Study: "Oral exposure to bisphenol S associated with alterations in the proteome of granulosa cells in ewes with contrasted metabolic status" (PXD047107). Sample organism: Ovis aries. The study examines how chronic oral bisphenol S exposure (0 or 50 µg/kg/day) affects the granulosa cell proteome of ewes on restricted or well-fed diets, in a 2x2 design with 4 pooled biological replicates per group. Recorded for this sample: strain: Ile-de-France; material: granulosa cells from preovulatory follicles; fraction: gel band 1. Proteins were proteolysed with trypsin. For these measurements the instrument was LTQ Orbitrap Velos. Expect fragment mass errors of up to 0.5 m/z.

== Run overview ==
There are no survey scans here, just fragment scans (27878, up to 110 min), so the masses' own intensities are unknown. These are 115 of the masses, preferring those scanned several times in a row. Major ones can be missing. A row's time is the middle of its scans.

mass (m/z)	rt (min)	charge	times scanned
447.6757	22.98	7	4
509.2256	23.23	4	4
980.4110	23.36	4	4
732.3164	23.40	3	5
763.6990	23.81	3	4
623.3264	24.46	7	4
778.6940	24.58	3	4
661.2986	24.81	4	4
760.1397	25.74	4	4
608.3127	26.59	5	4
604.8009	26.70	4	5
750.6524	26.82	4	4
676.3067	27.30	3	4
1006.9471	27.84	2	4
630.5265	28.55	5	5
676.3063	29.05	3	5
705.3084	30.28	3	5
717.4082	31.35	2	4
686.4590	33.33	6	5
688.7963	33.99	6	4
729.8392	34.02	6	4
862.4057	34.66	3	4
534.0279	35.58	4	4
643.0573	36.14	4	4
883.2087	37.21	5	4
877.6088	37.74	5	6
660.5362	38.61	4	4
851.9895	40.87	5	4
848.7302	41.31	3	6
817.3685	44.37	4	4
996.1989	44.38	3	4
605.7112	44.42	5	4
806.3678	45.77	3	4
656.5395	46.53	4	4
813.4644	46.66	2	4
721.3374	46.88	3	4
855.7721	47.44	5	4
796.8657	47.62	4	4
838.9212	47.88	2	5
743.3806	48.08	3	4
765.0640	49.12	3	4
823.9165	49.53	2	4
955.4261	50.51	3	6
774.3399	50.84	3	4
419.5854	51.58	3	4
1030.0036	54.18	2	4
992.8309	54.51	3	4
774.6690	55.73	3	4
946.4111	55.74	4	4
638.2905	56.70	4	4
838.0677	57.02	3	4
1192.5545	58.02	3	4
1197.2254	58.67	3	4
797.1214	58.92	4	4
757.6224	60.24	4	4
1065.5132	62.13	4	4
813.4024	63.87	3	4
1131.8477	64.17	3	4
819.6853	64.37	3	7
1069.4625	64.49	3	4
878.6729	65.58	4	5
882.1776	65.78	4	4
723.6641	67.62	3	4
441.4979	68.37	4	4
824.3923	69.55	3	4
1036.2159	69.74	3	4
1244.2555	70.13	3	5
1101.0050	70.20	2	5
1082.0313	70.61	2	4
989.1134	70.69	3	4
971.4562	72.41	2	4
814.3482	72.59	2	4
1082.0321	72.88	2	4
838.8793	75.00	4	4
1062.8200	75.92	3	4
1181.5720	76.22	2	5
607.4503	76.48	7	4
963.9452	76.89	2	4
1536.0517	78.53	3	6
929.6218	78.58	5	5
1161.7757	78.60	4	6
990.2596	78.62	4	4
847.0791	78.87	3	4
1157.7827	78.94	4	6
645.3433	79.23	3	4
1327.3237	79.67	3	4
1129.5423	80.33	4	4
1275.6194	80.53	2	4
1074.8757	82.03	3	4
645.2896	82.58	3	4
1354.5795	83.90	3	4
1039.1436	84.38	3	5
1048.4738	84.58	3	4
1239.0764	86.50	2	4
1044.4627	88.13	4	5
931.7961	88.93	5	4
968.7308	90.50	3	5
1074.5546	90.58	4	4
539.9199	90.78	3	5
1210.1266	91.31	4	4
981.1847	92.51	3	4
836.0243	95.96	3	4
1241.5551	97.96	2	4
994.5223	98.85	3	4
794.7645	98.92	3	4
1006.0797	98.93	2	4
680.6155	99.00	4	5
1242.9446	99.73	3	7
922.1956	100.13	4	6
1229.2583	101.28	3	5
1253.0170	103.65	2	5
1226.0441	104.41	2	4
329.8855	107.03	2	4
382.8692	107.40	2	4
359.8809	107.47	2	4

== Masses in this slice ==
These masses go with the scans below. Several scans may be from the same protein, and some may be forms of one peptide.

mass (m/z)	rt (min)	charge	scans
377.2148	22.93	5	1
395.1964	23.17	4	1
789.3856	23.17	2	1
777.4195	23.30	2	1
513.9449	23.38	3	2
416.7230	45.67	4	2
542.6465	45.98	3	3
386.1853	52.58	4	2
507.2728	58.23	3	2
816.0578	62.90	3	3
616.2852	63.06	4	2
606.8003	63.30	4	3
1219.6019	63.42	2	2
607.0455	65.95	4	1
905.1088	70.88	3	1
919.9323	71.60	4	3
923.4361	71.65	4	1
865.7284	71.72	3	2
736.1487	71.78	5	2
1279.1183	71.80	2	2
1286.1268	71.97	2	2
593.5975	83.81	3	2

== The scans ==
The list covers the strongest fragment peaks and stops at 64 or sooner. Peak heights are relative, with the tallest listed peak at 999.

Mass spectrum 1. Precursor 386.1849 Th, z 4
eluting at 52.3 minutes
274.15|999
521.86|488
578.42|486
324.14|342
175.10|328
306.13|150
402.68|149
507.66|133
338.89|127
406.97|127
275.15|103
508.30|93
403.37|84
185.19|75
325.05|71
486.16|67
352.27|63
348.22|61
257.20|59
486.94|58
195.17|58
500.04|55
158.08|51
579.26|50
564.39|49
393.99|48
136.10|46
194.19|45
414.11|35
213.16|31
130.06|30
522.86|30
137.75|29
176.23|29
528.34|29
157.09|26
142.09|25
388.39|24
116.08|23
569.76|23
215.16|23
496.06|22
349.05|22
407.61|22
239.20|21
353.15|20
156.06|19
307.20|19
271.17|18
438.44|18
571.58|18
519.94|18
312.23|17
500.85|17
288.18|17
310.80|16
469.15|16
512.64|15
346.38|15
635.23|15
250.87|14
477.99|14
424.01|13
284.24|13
Suggested sequence: unidentified

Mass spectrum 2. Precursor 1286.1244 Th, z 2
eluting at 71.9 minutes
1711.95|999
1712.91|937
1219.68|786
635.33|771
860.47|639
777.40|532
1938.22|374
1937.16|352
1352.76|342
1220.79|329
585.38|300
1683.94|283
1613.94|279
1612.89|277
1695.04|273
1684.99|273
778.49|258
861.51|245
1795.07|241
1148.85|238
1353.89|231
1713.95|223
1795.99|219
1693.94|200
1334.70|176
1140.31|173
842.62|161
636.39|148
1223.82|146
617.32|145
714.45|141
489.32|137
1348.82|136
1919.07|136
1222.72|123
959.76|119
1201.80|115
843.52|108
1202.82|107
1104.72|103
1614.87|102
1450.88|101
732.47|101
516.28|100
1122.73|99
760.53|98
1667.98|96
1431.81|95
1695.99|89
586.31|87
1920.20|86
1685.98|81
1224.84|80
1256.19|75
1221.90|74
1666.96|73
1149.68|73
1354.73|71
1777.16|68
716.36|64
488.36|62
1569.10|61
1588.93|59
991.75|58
Suggested sequence: R(me)PC(cam)FSDLTLDETYVPKPFDEK
Probability: 45%
Lower-ranked matches: RPC(cam)FSD(me)LTLDETYVPKPFDEK, probability 40%
Positional isomers that this scan does not fully resolve.
From: Albumin (ALB, P14639)
Fragment matches (best match): y(5) (635.33), y(7) (860.47), y(8) (959.76), y(9) (1122.73), y(10) (1223.82), y(11) (1352.76), y(15) (1795.07), b(6) (777.40), b(8) (991.75), b(9) (1104.72), b(10) (1219.68), b(11) (1348.82), b(13) (1612.89), b(14) (1711.95), b(16) (1937.16), b(19)^2 (1148.85), y(5)-H2O (617.32), y(7)-H2O (842.62), y(11)-H2O (1334.70), y(15)-H2O (1777.16), b(6)-NH3 (760.53), b(12)-H2O (1431.81), b(12)-H2O^2 (716.36), b(14)-H2O (1693.94), b(16)-H2O (1919.07), a(14) (1683.94), y(5) isotope (636.39), b(6) isotope (778.49), y(7)-H2O isotope (843.52), y(7) isotope (861.51), b(10) isotope (1220.79), y(10) isotope (1224.84), y(11) isotope (1353.89), b(13) isotope (1613.94), b(14) isotope (1712.91), y(15) isotope (1795.99), b(16)-H2O isotope (1920.20), b(16) isotope (1938.22)

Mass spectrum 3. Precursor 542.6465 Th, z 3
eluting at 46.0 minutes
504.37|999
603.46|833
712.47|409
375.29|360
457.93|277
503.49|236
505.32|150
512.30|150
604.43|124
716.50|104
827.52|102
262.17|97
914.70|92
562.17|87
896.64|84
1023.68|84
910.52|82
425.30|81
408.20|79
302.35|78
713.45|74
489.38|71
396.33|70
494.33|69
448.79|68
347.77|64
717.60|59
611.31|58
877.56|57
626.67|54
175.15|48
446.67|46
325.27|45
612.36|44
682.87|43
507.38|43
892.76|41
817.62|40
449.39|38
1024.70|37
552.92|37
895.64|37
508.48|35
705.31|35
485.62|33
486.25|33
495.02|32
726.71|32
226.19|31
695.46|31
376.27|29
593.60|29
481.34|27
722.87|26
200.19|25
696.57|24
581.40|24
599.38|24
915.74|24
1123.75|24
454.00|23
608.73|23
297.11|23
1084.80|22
Suggested sequence: KAPQVSTPTLVEISR
Probability: 99%
From: Albumin (ALB, P14639)
Fragment matches: y(1) (175.15), y(2) (262.17), y(3) (375.29), y(4) (504.37), y(5) (603.46), y(6) (716.50), y(7) (817.62), y(8) (914.70), y(8)^2 (457.93), b(2) (200.19), b(4) (425.30), b(7) (712.47), b(9) (910.52), b(10) (1023.68), b(10)^2 (512.30), b(11)^2 (562.17), y(8)-H2O (896.64), b(5)-NH3 (507.38), b(7)-NH3 (695.46), b(10)-H2O^2 (503.49), y(3) isotope (376.27), y(4) isotope (505.32), y(5) isotope (604.43), b(7) isotope (713.45), y(6) isotope (717.60), y(8) isotope (915.74), b(10) isotope (1024.70)

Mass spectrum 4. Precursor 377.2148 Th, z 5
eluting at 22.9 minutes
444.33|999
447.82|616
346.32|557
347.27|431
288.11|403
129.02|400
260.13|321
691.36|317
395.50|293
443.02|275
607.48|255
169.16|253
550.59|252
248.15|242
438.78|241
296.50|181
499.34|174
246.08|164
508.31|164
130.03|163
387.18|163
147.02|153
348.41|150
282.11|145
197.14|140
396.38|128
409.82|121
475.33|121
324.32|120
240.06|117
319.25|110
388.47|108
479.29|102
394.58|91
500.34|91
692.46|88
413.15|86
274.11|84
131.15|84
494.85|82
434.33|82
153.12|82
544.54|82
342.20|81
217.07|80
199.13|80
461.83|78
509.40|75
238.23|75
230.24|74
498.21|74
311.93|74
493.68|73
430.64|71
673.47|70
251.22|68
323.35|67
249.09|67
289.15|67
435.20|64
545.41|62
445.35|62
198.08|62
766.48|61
Suggested sequence: LC(pam)VLHEKTPVSEKVTK
Probability: 70%
From: Albumin (ALB, P14639), if the peptide is right
Fragment matches: y(1) (147.02), y(2) (248.15), y(4) (475.33), y(4)^2 (238.23), y(6) (691.36), y(6)^2 (346.32), y(8)^2 (444.33), y(9)^2 (494.85), b(2) (288.11), b(3) (387.18), b(5)^2 (319.25), b(6) (766.48), b(7)^2 (447.82), b(8)^2 (498.21), y(1)-H2O (129.02), a(2) (260.13), y(6) isotope (692.46)

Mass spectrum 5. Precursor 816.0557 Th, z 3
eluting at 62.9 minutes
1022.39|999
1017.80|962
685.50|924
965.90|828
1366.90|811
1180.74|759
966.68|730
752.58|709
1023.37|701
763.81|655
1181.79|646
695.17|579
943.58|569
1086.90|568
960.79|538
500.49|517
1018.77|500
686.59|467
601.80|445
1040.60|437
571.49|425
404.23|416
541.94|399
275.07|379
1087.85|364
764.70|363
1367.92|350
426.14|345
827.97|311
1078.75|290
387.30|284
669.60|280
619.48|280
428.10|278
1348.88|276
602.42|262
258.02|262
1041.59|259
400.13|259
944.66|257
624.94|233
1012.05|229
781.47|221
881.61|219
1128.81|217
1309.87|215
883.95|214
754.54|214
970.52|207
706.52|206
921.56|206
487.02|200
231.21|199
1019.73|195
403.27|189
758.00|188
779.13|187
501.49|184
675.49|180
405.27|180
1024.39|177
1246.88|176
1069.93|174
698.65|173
Suggested sequence: NC(cam)ELFEKHGEYGFQNALIVR with a sodium ion in place of a proton (+21.982 Da); the site is not settled
Probability: 90%
From: Albumin (ALB, P14639)
Fragment matches: y(3) (387.30), y(4) (500.49), y(5) (571.49), y(6) (685.50), y(8) (960.79), y(9) (1017.80), y(10) (1180.74), y(11) (1309.87), y(12) (1366.90), y(13)^2 (752.58), y(16)^2 (965.90), y(17)^2 (1022.39), y(18)^2 (1086.90), b(2) (275.07), b(3) (404.23), b(7) (943.58), b(14)^2 (881.61), b(10)-H2O^2 (624.94), b(11)-H2O^2 (706.52), y(4) isotope (501.49), y(6) isotope (686.59), b(7) isotope (944.66), y(9) isotope (1018.77), y(10) isotope (1181.79), y(12) isotope (1367.92)

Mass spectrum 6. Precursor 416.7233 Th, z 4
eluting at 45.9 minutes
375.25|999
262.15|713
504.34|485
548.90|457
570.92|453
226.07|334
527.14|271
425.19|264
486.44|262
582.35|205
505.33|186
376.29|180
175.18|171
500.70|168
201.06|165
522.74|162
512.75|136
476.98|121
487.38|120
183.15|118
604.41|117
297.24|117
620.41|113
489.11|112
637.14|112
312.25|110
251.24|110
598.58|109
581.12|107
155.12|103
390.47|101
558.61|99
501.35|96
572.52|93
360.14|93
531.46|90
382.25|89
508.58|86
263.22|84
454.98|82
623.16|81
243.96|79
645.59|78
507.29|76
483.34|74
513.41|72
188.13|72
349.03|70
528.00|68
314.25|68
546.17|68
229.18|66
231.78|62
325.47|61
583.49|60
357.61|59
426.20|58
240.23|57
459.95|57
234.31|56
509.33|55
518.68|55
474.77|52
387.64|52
Suggested sequence: no confident match

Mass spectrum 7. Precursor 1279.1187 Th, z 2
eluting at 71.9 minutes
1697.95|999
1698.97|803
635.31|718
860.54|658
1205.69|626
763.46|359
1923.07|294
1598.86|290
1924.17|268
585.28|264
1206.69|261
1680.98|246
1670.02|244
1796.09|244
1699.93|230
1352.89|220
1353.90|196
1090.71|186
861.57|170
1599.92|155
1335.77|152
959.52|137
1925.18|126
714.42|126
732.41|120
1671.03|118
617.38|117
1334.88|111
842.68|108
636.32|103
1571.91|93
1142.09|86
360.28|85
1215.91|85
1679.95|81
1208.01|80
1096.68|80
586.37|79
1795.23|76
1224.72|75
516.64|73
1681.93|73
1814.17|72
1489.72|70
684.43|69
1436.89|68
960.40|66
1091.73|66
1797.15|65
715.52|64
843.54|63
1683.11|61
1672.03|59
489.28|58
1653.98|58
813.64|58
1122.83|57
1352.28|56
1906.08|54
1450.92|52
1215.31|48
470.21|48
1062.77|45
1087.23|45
Suggested sequence: RPC(cam)FSDLTLDETYVPKPFDEK
Probability: 99%
From: Albumin (ALB, P14639)
Fragment matches: y(5) (635.31), y(7) (860.54), y(9) (1122.83), y(11) (1352.89), y(15) (1795.23), b(9) (1090.71), b(10) (1205.69), b(13) (1598.86), b(14) (1697.95), b(16) (1923.07), y(5)-H2O (617.38), y(11)-NH3 (1335.77), y(12)-NH3 (1450.92), b(14)-H2O (1679.95), b(14)-NH3 (1680.98), b(16)-NH3 (1906.08), a(9) (1062.77), b(6) or y(6) (763.46), b(8)-H2O or y(8) (959.52), b(11) or y(11)-H2O (1334.88), y(5) isotope (636.32), y(7) isotope (861.57), b(9) isotope (1091.73), y(11) isotope (1353.90), b(13) isotope (1599.92), b(14) isotope (1698.97), b(16) isotope (1924.17)

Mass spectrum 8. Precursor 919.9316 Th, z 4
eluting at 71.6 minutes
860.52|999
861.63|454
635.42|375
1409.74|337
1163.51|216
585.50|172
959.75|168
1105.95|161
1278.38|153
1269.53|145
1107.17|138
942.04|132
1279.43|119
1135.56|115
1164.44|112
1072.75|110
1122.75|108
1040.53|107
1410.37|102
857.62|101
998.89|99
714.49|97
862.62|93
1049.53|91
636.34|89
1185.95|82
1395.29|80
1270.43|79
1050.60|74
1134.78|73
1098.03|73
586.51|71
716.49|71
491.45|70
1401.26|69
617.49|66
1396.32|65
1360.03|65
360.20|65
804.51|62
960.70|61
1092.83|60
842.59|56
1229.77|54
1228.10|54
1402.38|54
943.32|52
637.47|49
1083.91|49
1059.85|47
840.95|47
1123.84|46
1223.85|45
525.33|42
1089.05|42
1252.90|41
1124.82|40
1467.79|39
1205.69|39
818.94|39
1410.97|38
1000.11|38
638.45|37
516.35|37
Relative to scan 7, this peptide measures about 1119.47 Da heavier. The peaks in common include that scan's y(5), y(7) and y(9).
Suggested sequence: C(cam)C(cam)TESLVNRRPC(cam)FSDLTLDETYVPKPFDEK
Probability: 99%
From: Albumin (ALB, P14639)
Fragment matches: y(5) (635.42), y(7) (860.52), y(8) (959.75), y(9) (1122.75), y(10) (1223.85), y(12) (1467.79), y(18)^2 (1072.75), b(13)^2 (840.95), b(15)^2 (942.04), b(18)^2 (1105.95), b(19)^2 (1163.51), b(21)^2 (1278.38), y(5)-H2O (617.49), y(7)-H2O (842.59), y(10)-H2O (1205.69), b(16)^2 or y(17)^2 (998.89), y(5) isotope (636.34), y(7) isotope (861.63), y(8) isotope (960.70), y(9) isotope (1123.84)

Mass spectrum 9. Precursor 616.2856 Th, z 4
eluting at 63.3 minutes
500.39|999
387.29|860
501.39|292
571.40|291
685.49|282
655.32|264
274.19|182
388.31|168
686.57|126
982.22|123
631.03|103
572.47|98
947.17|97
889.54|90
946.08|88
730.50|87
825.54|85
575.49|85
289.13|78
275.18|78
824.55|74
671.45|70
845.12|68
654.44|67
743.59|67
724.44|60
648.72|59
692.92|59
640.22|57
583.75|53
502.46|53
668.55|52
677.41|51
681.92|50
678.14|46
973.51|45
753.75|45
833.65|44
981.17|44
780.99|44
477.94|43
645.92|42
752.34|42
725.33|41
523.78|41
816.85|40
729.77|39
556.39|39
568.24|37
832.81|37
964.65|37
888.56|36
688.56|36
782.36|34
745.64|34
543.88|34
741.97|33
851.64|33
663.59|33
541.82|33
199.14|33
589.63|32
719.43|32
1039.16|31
Relative to scan 5, this peptide measures about 15.97 Da heavier. Recurring here: scan 5's y(3), y(4), y(5) and y(6). Moved by the same mass, divided by the ion's charge: scan 5's b(14)^2 to 889.54.
Suggested sequence: NC(cam)ELFEKHGEYGFQNALIVR with a calcium ion in place of two protons (+37.947 Da) (unlocalised)
Probability: 90%
From: Albumin (ALB, P14639)
Fragment matches: y(2) (274.19), y(3) (387.29), y(4) (500.39), y(5) (571.40), y(6) (685.49), b(13)^2 (825.54), b(14)^2 (889.54), b(16)^2 (982.22), y(11)^2 or b(16)^3 (655.32), b(18)^3 or y(18)^3 (730.50), y(3) isotope (388.31), y(4) isotope (501.39), y(5) isotope (572.47), y(6) isotope (686.57)

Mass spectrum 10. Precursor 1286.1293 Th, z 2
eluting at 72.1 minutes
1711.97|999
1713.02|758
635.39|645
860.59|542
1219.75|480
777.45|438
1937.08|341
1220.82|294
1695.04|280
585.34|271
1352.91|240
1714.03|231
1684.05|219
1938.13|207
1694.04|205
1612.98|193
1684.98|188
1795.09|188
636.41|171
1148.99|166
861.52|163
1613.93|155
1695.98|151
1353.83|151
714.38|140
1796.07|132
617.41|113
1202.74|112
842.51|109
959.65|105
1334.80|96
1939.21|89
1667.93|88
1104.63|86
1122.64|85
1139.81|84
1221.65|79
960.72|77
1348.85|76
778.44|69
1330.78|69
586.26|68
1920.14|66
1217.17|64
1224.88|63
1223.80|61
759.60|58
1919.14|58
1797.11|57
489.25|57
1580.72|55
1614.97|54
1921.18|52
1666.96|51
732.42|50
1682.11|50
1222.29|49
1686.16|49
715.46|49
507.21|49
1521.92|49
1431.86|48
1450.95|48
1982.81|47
Suggested sequence: R(me)PC(cam)FSDLTLDETYVPKPFDEK
Probability: 45%
Lower-ranked matches: RPC(cam)FSD(me)LTLDETYVPKPFDEK, probability 40%
Positional isomers that this scan does not fully resolve.
From: Albumin (ALB, P14639)
Fragment matches (best match): y(5) (635.39), y(7) (860.59), y(8) (959.65), y(9) (1122.64), y(10) (1223.80), y(11) (1352.91), y(14) (1682.11), y(15) (1795.09), b(6) (777.45), b(9) (1104.63), b(10) (1219.75), b(11) (1348.85), b(13) (1612.98), b(14) (1711.97), b(16) (1937.08), b(19)^2 (1148.99), y(5)-H2O (617.41), y(7)-H2O (842.51), y(11)-H2O (1334.80), y(12)-NH3 (1450.95), b(6)-H2O (759.60), b(10)-NH3 (1202.74), b(11)-H2O (1330.78), b(12)-H2O (1431.86), b(14)-H2O (1694.04), b(16)-H2O (1919.14), b(19)-H2O^2 (1139.81), y(5) isotope (636.41), b(6) isotope (778.44), y(7) isotope (861.52), y(8) isotope (960.72), b(10) isotope (1220.82), y(11) isotope (1353.83), b(13) isotope (1613.93), b(14) isotope (1713.02), y(15) isotope (1796.07), b(16) isotope (1938.13)

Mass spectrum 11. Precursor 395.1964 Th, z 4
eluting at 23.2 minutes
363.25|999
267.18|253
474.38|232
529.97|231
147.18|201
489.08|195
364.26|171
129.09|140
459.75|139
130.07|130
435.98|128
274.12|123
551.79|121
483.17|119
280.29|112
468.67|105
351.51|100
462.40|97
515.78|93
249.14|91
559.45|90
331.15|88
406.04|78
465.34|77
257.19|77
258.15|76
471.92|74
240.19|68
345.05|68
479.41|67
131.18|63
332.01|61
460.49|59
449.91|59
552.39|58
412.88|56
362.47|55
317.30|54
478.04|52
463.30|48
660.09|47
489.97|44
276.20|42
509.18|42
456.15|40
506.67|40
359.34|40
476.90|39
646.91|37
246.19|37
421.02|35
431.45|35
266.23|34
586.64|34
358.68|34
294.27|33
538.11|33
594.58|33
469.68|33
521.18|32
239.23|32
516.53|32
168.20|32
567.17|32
Suggested sequence: LC(cam)VLHEKTPVSEK with a calcium ion in place of two protons (+37.947 Da); the site is not settled
Probability: 90%
From: Albumin (ALB, P14639)
Fragment matches: y(1) (147.18), y(2) (276.20), y(3) (363.25), y(4) (462.40), y(5) (559.45), y(5)^2 (280.29), y(6)^2 (331.15), y(11)^3 (435.98), y(12)^3 (489.08), b(2) (274.12), b(7)^2 (459.75), y(1)-H2O (129.09), a(2) (246.19), y(3) isotope (364.26)

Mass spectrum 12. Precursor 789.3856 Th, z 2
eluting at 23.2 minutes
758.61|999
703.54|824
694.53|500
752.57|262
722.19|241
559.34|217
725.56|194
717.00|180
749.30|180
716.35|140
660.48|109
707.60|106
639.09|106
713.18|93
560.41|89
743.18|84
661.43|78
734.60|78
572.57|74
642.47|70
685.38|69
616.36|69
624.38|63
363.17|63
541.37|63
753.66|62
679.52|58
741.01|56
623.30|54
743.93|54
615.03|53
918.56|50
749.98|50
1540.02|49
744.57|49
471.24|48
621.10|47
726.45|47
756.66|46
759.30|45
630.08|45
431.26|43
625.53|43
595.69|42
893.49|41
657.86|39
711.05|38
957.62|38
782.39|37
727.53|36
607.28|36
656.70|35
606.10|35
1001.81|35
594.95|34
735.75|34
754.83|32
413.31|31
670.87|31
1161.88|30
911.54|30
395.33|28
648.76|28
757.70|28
Suggested sequence: LC(cam)VLHEKTPVSEK and a calcium ion in place of two protons (+37.947 Da), position not fixed by the fragments
Probability: 40%
From: Albumin (ALB, P14639), if the peptide is right
Fragment matches: y(3) (363.17), y(5) (559.34), y(6) (660.48), b(5) (623.30), b(7) (918.56), b(12)^2 (716.35), y(5)-H2O (541.37), y(6)-H2O (642.47), y(5) isotope (560.41)

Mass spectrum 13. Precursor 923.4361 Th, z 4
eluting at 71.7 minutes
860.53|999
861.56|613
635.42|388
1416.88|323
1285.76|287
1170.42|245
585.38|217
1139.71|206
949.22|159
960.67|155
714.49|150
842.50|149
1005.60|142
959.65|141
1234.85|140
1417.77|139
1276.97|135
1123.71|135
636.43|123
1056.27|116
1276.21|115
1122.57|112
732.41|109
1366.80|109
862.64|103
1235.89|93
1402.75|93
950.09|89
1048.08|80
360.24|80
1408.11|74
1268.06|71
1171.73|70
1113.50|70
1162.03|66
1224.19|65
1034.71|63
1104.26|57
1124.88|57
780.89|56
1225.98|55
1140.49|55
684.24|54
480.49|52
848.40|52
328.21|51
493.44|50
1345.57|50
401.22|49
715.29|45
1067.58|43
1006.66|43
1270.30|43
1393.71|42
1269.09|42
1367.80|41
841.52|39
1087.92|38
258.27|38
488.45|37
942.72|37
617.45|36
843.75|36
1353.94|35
Suggested sequence: no peptide assigned

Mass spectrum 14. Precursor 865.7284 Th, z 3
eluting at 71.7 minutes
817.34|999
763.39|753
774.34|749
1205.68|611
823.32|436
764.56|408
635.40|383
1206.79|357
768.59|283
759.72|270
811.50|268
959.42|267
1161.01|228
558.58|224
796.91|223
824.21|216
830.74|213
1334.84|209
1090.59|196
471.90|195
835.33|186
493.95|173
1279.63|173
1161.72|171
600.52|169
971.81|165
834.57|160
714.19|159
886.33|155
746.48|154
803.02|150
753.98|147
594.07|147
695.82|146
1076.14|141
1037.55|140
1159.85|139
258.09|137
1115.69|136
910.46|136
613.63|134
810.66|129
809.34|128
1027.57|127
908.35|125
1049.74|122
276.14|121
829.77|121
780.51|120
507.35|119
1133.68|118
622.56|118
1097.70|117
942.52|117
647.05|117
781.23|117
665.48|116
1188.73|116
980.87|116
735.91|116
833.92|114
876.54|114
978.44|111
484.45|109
Suggested sequence: RPC(cam)FSDLTLDETYVPKPFDEK with a calcium ion in place of two protons (+37.947 Da); the site is not settled
Probability: 40%
From: Albumin (ALB, P14639), if the peptide is right
Fragment matches: y(2) (276.14), y(5) (635.40), y(11)^2 (695.82), b(7) (876.54), b(9) (1090.59), b(10) (1205.68), b(16)^2 (980.87), b(18)^3 (735.91), b(19)^2 (1161.01), b(19)^3 (774.34), b(20)^3 (817.34), y(8)-NH3 (942.52), y(6)-NH3 or b(6)-NH3 (746.48), y(6) or b(6) (763.39), y(8) or b(8)-H2O (959.42), b(10) isotope (1206.79)

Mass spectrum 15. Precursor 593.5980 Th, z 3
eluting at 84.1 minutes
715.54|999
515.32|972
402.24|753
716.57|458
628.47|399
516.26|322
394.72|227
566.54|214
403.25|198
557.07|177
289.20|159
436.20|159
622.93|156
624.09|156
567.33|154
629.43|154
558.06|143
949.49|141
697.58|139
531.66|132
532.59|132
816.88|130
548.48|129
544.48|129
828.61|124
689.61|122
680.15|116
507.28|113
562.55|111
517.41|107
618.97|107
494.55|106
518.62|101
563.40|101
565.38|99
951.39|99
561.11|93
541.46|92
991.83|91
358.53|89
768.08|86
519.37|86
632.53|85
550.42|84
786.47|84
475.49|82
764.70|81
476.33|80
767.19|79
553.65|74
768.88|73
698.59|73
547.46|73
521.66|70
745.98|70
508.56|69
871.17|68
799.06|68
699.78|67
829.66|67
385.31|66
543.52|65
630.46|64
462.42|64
Suggested sequence: M(ox)PC(cam)TEDYLSLILNR with a potassium ion in place of a proton (+37.956 Da) (unlocalised)
Probability: 90%
From: Albumin (ALB, P14639)
Fragment matches: y(2) (289.20), y(3) (402.24), y(4) (515.32), y(5) (628.47), y(6) (715.54), y(7) (828.61), y(12)^2 (768.08), y(13)^2 (816.88), b(7) (951.39), b(11)^2 (689.61), b(12)^2 (745.98), y(3)-NH3 (385.31), y(3) isotope (403.25), y(4) isotope (516.26), y(5) isotope (629.43), y(6) isotope (716.57), y(7) isotope (829.66)

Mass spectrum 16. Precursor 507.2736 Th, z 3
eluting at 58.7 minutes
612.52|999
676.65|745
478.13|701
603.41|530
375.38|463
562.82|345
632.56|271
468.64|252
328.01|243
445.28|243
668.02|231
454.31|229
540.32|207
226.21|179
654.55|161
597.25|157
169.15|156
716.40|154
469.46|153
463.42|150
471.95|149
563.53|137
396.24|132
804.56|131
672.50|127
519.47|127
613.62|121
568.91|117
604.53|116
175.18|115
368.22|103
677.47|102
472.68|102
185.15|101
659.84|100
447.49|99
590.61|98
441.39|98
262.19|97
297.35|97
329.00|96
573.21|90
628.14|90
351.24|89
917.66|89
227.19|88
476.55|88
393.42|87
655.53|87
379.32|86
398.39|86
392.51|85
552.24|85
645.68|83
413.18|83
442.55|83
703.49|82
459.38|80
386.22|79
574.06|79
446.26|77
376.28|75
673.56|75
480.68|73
Suggested sequence: no peptide assigned

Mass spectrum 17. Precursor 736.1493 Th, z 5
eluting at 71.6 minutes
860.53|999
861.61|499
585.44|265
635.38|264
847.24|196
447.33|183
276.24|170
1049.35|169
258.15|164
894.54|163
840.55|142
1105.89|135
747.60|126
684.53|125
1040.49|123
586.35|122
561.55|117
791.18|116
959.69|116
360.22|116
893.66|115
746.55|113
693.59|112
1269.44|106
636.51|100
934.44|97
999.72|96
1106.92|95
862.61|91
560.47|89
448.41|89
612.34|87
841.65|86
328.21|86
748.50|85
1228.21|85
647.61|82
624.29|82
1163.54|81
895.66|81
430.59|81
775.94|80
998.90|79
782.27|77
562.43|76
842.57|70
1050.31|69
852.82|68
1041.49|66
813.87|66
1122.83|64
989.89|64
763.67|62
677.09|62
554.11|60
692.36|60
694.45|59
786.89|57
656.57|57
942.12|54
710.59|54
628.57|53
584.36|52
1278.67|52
The same neutral mass as scan 8, in a different charge state and at about the same time. Shared peaks include scan 8's b(15)^2, b(18)^2, y(5), y(7), y(8) and y(9).
Suggested sequence: C(cam)C(cam)TESLVNRRPC(cam)FSDLTLDETYVPKPFDEK
Probability: 90%
From: Albumin (ALB, P14639)
Fragment matches: y(2) (276.24), y(5) (635.38), y(6) (763.67), y(7) (860.53), y(8) (959.69), y(9) (1122.83), y(10)^2 (612.34), y(11)^2 (677.09), y(13)^2 (791.18), b(15)^2 (942.12), b(15)^3 (628.57), b(17)^2 (1049.35), b(18)^2 (1105.89), b(19)^3 (775.94), y(2)-H2O (258.15), y(5) isotope (636.51), y(7) isotope (861.61)

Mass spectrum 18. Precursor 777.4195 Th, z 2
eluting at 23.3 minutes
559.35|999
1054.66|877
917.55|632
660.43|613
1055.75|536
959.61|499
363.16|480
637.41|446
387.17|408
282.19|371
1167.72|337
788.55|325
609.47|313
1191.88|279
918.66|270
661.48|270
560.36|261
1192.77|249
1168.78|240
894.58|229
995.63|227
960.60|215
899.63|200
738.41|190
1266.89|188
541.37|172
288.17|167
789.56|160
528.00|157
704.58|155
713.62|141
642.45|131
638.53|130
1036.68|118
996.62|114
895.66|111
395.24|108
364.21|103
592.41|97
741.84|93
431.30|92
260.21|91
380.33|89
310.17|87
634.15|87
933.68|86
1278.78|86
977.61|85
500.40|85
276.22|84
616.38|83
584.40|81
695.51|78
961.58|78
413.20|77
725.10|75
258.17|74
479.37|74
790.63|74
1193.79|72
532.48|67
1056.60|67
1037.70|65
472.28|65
Against scan 11, this peptide measures about 23.93 Da lighter. The peaks in common include scan 11's y(2), y(3) and y(5).
Suggested sequence: LC(pam)VLHEKTPVSEK
Probability: 75%
From: Albumin (ALB, P14639), if the peptide is right
Fragment matches: y(2) (276.22), y(3) (363.16), y(5) (559.35), y(6) (660.43), y(7) (788.55), y(8) (917.55), y(9) (1054.66), y(9)^2 (528.00), y(10) (1167.72), y(10)^2 (584.40), y(11) (1266.89), y(11)^2 (634.15), b(2) (288.17), b(3) (387.17), b(4) (500.40), b(5) (637.41), b(7) (894.58), b(8) (995.63), b(10) (1191.88), b(11) (1278.78), b(12)^2 (704.58), y(2)-H2O (258.17), y(5)-H2O (541.37), y(6)-H2O (642.45), b(8)-H2O (977.61), b(12)-H2O^2 (695.51), a(2) (260.21), a(4) (472.28), a(5) (609.47), y(3) isotope (364.21), y(5) isotope (560.36), b(5) isotope (638.53), y(6) isotope (661.48), y(7) isotope (789.56), b(7) isotope (895.66), y(8) isotope (918.66), b(8) isotope (996.62), y(9) isotope (1055.75), y(10) isotope (1168.78), b(10) isotope (1192.77)

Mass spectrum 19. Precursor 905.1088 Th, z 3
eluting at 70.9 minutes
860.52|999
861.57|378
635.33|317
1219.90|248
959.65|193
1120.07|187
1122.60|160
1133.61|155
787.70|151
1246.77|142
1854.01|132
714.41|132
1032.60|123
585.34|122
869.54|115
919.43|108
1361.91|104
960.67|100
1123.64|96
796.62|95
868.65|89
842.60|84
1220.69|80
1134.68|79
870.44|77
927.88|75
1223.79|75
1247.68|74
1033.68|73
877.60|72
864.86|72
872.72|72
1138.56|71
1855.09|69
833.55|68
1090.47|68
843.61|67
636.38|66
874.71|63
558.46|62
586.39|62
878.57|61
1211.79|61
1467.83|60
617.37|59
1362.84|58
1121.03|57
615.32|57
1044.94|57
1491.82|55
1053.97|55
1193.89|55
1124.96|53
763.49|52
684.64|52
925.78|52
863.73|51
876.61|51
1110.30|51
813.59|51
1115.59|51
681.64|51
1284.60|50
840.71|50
Against scan 7, this peptide measures about 156.08 Da heavier. The peaks in common include scan 7's y(5), y(7) and y(9). Moved by the same mass: that scan's b(9) to 1246.77 (b(10) here), b(10) to 1361.91 (b(11) here), b(14) to 1854.01 (b(15) here).
Suggested sequence: RRPC(cam)FSDLTLDETYVPKPFDEK
Probability: 90%
From: Albumin (ALB, P14639)
Fragment matches: y(5) (635.33), y(6) (763.49), y(7) (860.52), y(8) (959.65), y(9) (1122.60), y(10) (1223.79), y(12) (1467.83), b(7) (919.43), b(8) (1032.60), b(9) (1133.61), b(10) (1246.77), b(11) (1361.91), b(11)^2 (681.64), b(13)^2 (796.62), b(15) (1854.01), b(20)^2 (1219.90), y(5)-H2O (617.37), y(7)-H2O (842.60), b(9)-H2O (1115.59), b(13)-H2O^2 (787.70), y(5) isotope (636.38), y(7) isotope (861.57), y(8) isotope (960.67), b(8) isotope (1033.68), y(9) isotope (1123.64), b(9) isotope (1134.68), b(10) isotope (1247.68), b(11) isotope (1362.84), b(15) isotope (1855.09)

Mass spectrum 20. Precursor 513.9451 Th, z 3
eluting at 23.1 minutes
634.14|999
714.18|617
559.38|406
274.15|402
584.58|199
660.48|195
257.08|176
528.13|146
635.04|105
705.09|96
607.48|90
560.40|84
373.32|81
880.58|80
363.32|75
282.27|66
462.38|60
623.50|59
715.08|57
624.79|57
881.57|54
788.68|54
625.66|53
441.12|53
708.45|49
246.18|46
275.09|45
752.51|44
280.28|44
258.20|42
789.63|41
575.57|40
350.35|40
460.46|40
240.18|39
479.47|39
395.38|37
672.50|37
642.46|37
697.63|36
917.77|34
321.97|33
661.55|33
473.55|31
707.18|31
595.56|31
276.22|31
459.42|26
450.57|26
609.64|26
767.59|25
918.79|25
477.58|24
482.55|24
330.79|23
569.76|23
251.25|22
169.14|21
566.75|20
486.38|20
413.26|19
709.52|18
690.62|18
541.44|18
Against scan 11, this peptide measures about 37.94 Da lighter. Shared peaks include scan 11's b(2), y(3), y(4), y(5) and y(6)^2.
Suggested sequence: LC(cam)VLHEKTPVSEK
Probability: 99%
From: Albumin (ALB, P14639)
Fragment matches: y(3) (363.32), y(4) (462.38), y(5) (559.38), y(6) (660.48), y(6)^2 (330.79), y(7) (788.68), y(9)^2 (528.13), y(10)^2 (584.58), y(11)^2 (634.14), y(12)^2 (714.18), b(2) (274.15), b(3) (373.32), b(4) (486.38), b(5) (623.50), b(6) (752.51), b(7) (880.58), b(12)^2 (697.63), y(12)-H2O^2 (705.09), y(5) isotope (560.40), y(6) isotope (661.55), b(7) isotope (881.57)

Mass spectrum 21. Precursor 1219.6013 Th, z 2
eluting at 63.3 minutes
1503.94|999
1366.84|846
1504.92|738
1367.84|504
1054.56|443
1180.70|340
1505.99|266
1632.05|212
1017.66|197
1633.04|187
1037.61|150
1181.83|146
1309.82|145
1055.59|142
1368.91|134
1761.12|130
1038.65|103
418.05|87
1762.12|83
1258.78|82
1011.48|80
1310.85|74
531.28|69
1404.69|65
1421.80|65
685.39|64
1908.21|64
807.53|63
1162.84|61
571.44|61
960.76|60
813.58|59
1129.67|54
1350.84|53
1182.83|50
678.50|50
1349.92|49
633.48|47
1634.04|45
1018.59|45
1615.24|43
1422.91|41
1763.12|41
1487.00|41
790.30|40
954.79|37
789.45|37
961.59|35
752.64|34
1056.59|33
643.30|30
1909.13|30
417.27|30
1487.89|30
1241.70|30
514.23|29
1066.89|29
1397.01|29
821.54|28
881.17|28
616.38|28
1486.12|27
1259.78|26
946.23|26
Against scan 5, this peptide measures about 7.96 Da lighter. The peaks in common include that scan's y(5), y(6), y(8), y(9), y(10), y(11), y(12) and y(13)^2.
Suggested sequence: NC(cam)E(me)LFEKHGEYGFQNALIVR
Probability: 90%
From: Albumin (ALB, P14639)
Fragment matches: y(5) (571.44), y(6) (685.39), y(7) (813.58), y(8) (960.76), y(9) (1017.66), y(10) (1180.70), y(11) (1309.82), y(12) (1366.84), y(13) (1503.94), y(13)^2 (752.64), y(14) (1632.05), y(15) (1761.12), y(15)^2 (881.17), y(16) (1908.21), y(16)^2 (954.79), b(3) (418.05), b(4) (531.28), b(5) (678.50), b(6) (807.53), b(9) (1129.67), b(10) (1258.78), b(11) (1421.80), y(12)-NH3 (1349.92), y(13)-NH3 (1487.00), b(4)-NH3 (514.23), b(6)-H2O (789.45), b(6)-NH3 (790.30), b(8)-H2O (1054.56), b(10)-NH3 (1241.70), b(11)-NH3 (1404.69), y(8) isotope (961.59), y(9) isotope (1018.59), y(10) isotope (1181.83), b(10) isotope (1259.78), y(11) isotope (1310.85), y(12) isotope (1367.84), b(11) isotope (1422.91), y(13)-NH3 isotope (1487.89), y(13) isotope (1504.92), y(14) isotope (1633.04), y(15) isotope (1762.12), y(16) isotope (1909.13)

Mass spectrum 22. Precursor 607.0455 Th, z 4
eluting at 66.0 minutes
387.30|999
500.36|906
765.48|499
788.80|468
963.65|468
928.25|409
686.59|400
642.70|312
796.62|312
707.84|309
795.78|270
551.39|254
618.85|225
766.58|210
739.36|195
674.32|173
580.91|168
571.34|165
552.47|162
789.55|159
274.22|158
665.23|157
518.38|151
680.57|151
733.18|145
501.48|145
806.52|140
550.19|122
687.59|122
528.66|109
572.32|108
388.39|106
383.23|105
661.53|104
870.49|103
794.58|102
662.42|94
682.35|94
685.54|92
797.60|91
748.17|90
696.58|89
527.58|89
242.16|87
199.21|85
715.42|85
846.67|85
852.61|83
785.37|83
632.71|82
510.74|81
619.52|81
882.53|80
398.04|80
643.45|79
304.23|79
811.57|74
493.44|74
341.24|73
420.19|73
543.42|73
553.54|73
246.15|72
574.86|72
Compared with scan 21, this peptide measures about 13.04 Da lighter. The peaks in common include scan 21's y(5) and y(6). Moved by the same mass: scan 21's b(5) to 665.23.
Suggested sequence: N(deam)C(cam)ELFEKHGEYGFQNALIVR
Probability: 95%
From: Albumin (ALB, P14639)
Fragment matches: y(2) (274.22), y(3) (387.30), y(4) (500.36), y(5) (571.34), y(6) (685.54), b(5) (665.23), b(15)^2 (928.25), b(16)^2 (963.65), b(16)^3 (642.70), y(3) isotope (388.39), y(4) isotope (501.48)

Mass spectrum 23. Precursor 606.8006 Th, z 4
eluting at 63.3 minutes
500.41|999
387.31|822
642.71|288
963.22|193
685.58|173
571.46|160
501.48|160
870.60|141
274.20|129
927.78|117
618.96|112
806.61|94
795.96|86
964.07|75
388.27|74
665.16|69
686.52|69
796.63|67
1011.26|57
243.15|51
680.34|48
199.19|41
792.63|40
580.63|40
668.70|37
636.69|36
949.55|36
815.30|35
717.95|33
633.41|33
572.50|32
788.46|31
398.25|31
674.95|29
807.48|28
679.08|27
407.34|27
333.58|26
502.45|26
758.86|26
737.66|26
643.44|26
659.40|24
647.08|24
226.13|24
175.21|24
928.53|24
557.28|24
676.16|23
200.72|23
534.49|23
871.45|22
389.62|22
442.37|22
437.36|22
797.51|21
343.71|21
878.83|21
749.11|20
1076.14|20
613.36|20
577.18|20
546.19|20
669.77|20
Compared with scan 22, the neutral mass is about 0.98 Da lighter. Recurring here: that scan's b(15)^2, b(16)^2, b(16)^3, y(2), y(3), y(4), y(5) and y(6).
Suggested sequence: NC(cam)ELFEKHGEYGFQNALIVR
Probability: 99%
From: Albumin (ALB, P14639)
Fragment matches: y(1) (175.21), y(2) (274.20), y(3) (387.31), y(4) (500.41), y(5) (571.46), y(6) (685.58), y(7)^2 (407.34), b(13)^2 (806.61), b(14)^2 (870.60), b(15)^2 (927.78), b(15)^3 (618.96), b(16)^2 (963.22), b(16)^3 (642.71), y(3) isotope (388.27), y(4) isotope (501.48), y(5) isotope (572.50), y(6) isotope (686.52)

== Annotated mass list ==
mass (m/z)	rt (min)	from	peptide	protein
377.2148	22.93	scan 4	LC(pam)VLHEKTPVSEKVTK (uncertain)	ALB, if the peptide is right
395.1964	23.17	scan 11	LC(cam)VLHEKTPVSEK and a calcium ion in place of two protons (+37.947 Da), position not fixed by the fragments	ALB
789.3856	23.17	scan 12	LC(cam)VLHEKTPVSEK with a calcium ion in place of two protons (+37.947 Da); the site is not settled (only a guess)	ALB, if the peptide is right
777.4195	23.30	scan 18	LC(pam)VLHEKTPVSEK (uncertain)	ALB, if the peptide is right
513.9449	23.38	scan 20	LC(cam)VLHEKTPVSEK	ALB
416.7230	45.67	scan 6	unassigned	-
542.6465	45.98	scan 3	KAPQVSTPTLVEISR	ALB
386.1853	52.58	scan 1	unassigned	-
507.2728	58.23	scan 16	unassigned	-
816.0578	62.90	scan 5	NC(cam)ELFEKHGEYGFQNALIVR with a sodium ion in place of a proton (+21.982 Da) (unlocalised)	ALB
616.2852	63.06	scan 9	NC(cam)ELFEKHGEYGFQNALIVR, carrying a calcium ion in place of two protons (+37.947 Da) at an undetermined site	ALB
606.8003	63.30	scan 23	NC(cam)ELFEKHGEYGFQNALIVR	ALB
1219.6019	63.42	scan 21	NC(cam)E(me)LFEKHGEYGFQNALIVR	ALB
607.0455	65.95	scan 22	N(deam)C(cam)ELFEKHGEYGFQNALIVR	ALB
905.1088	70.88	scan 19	RRPC(cam)FSDLTLDETYVPKPFDEK	ALB
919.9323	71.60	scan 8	C(cam)C(cam)TESLVNRRPC(cam)FSDLTLDETYVPKPFDEK	ALB
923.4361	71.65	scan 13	unassigned	-
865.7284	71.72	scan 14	RPC(cam)FSDLTLDETYVPKPFDEK with a calcium ion in place of two protons (+37.947 Da) (unlocalised) (only a guess)	ALB, if the peptide is right
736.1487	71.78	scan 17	C(cam)C(cam)TESLVNRRPC(cam)FSDLTLDETYVPKPFDEK	ALB
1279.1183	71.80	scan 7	RPC(cam)FSDLTLDETYVPKPFDEK	ALB
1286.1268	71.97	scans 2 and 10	R(me)PC(cam)FSDLTLDETYVPKPFDEK (site uncertain)	ALB
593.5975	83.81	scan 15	M(ox)PC(cam)TEDYLSLILNR with a potassium ion in place of a proton (+37.956 Da) (unlocalised)	ALB

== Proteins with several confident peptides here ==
- Scans 2, 3, 5, 7, 8, 9, 10, 11, 15, 17, 19, 20, 21, 22 and 23: 7 peptides of Albumin (ALB, P14639). These scans cover residues 414-433, 437-451, 469-495 and 499-528 of its 607 residues. Scans 4, 12, 14 and 18 may belong here too.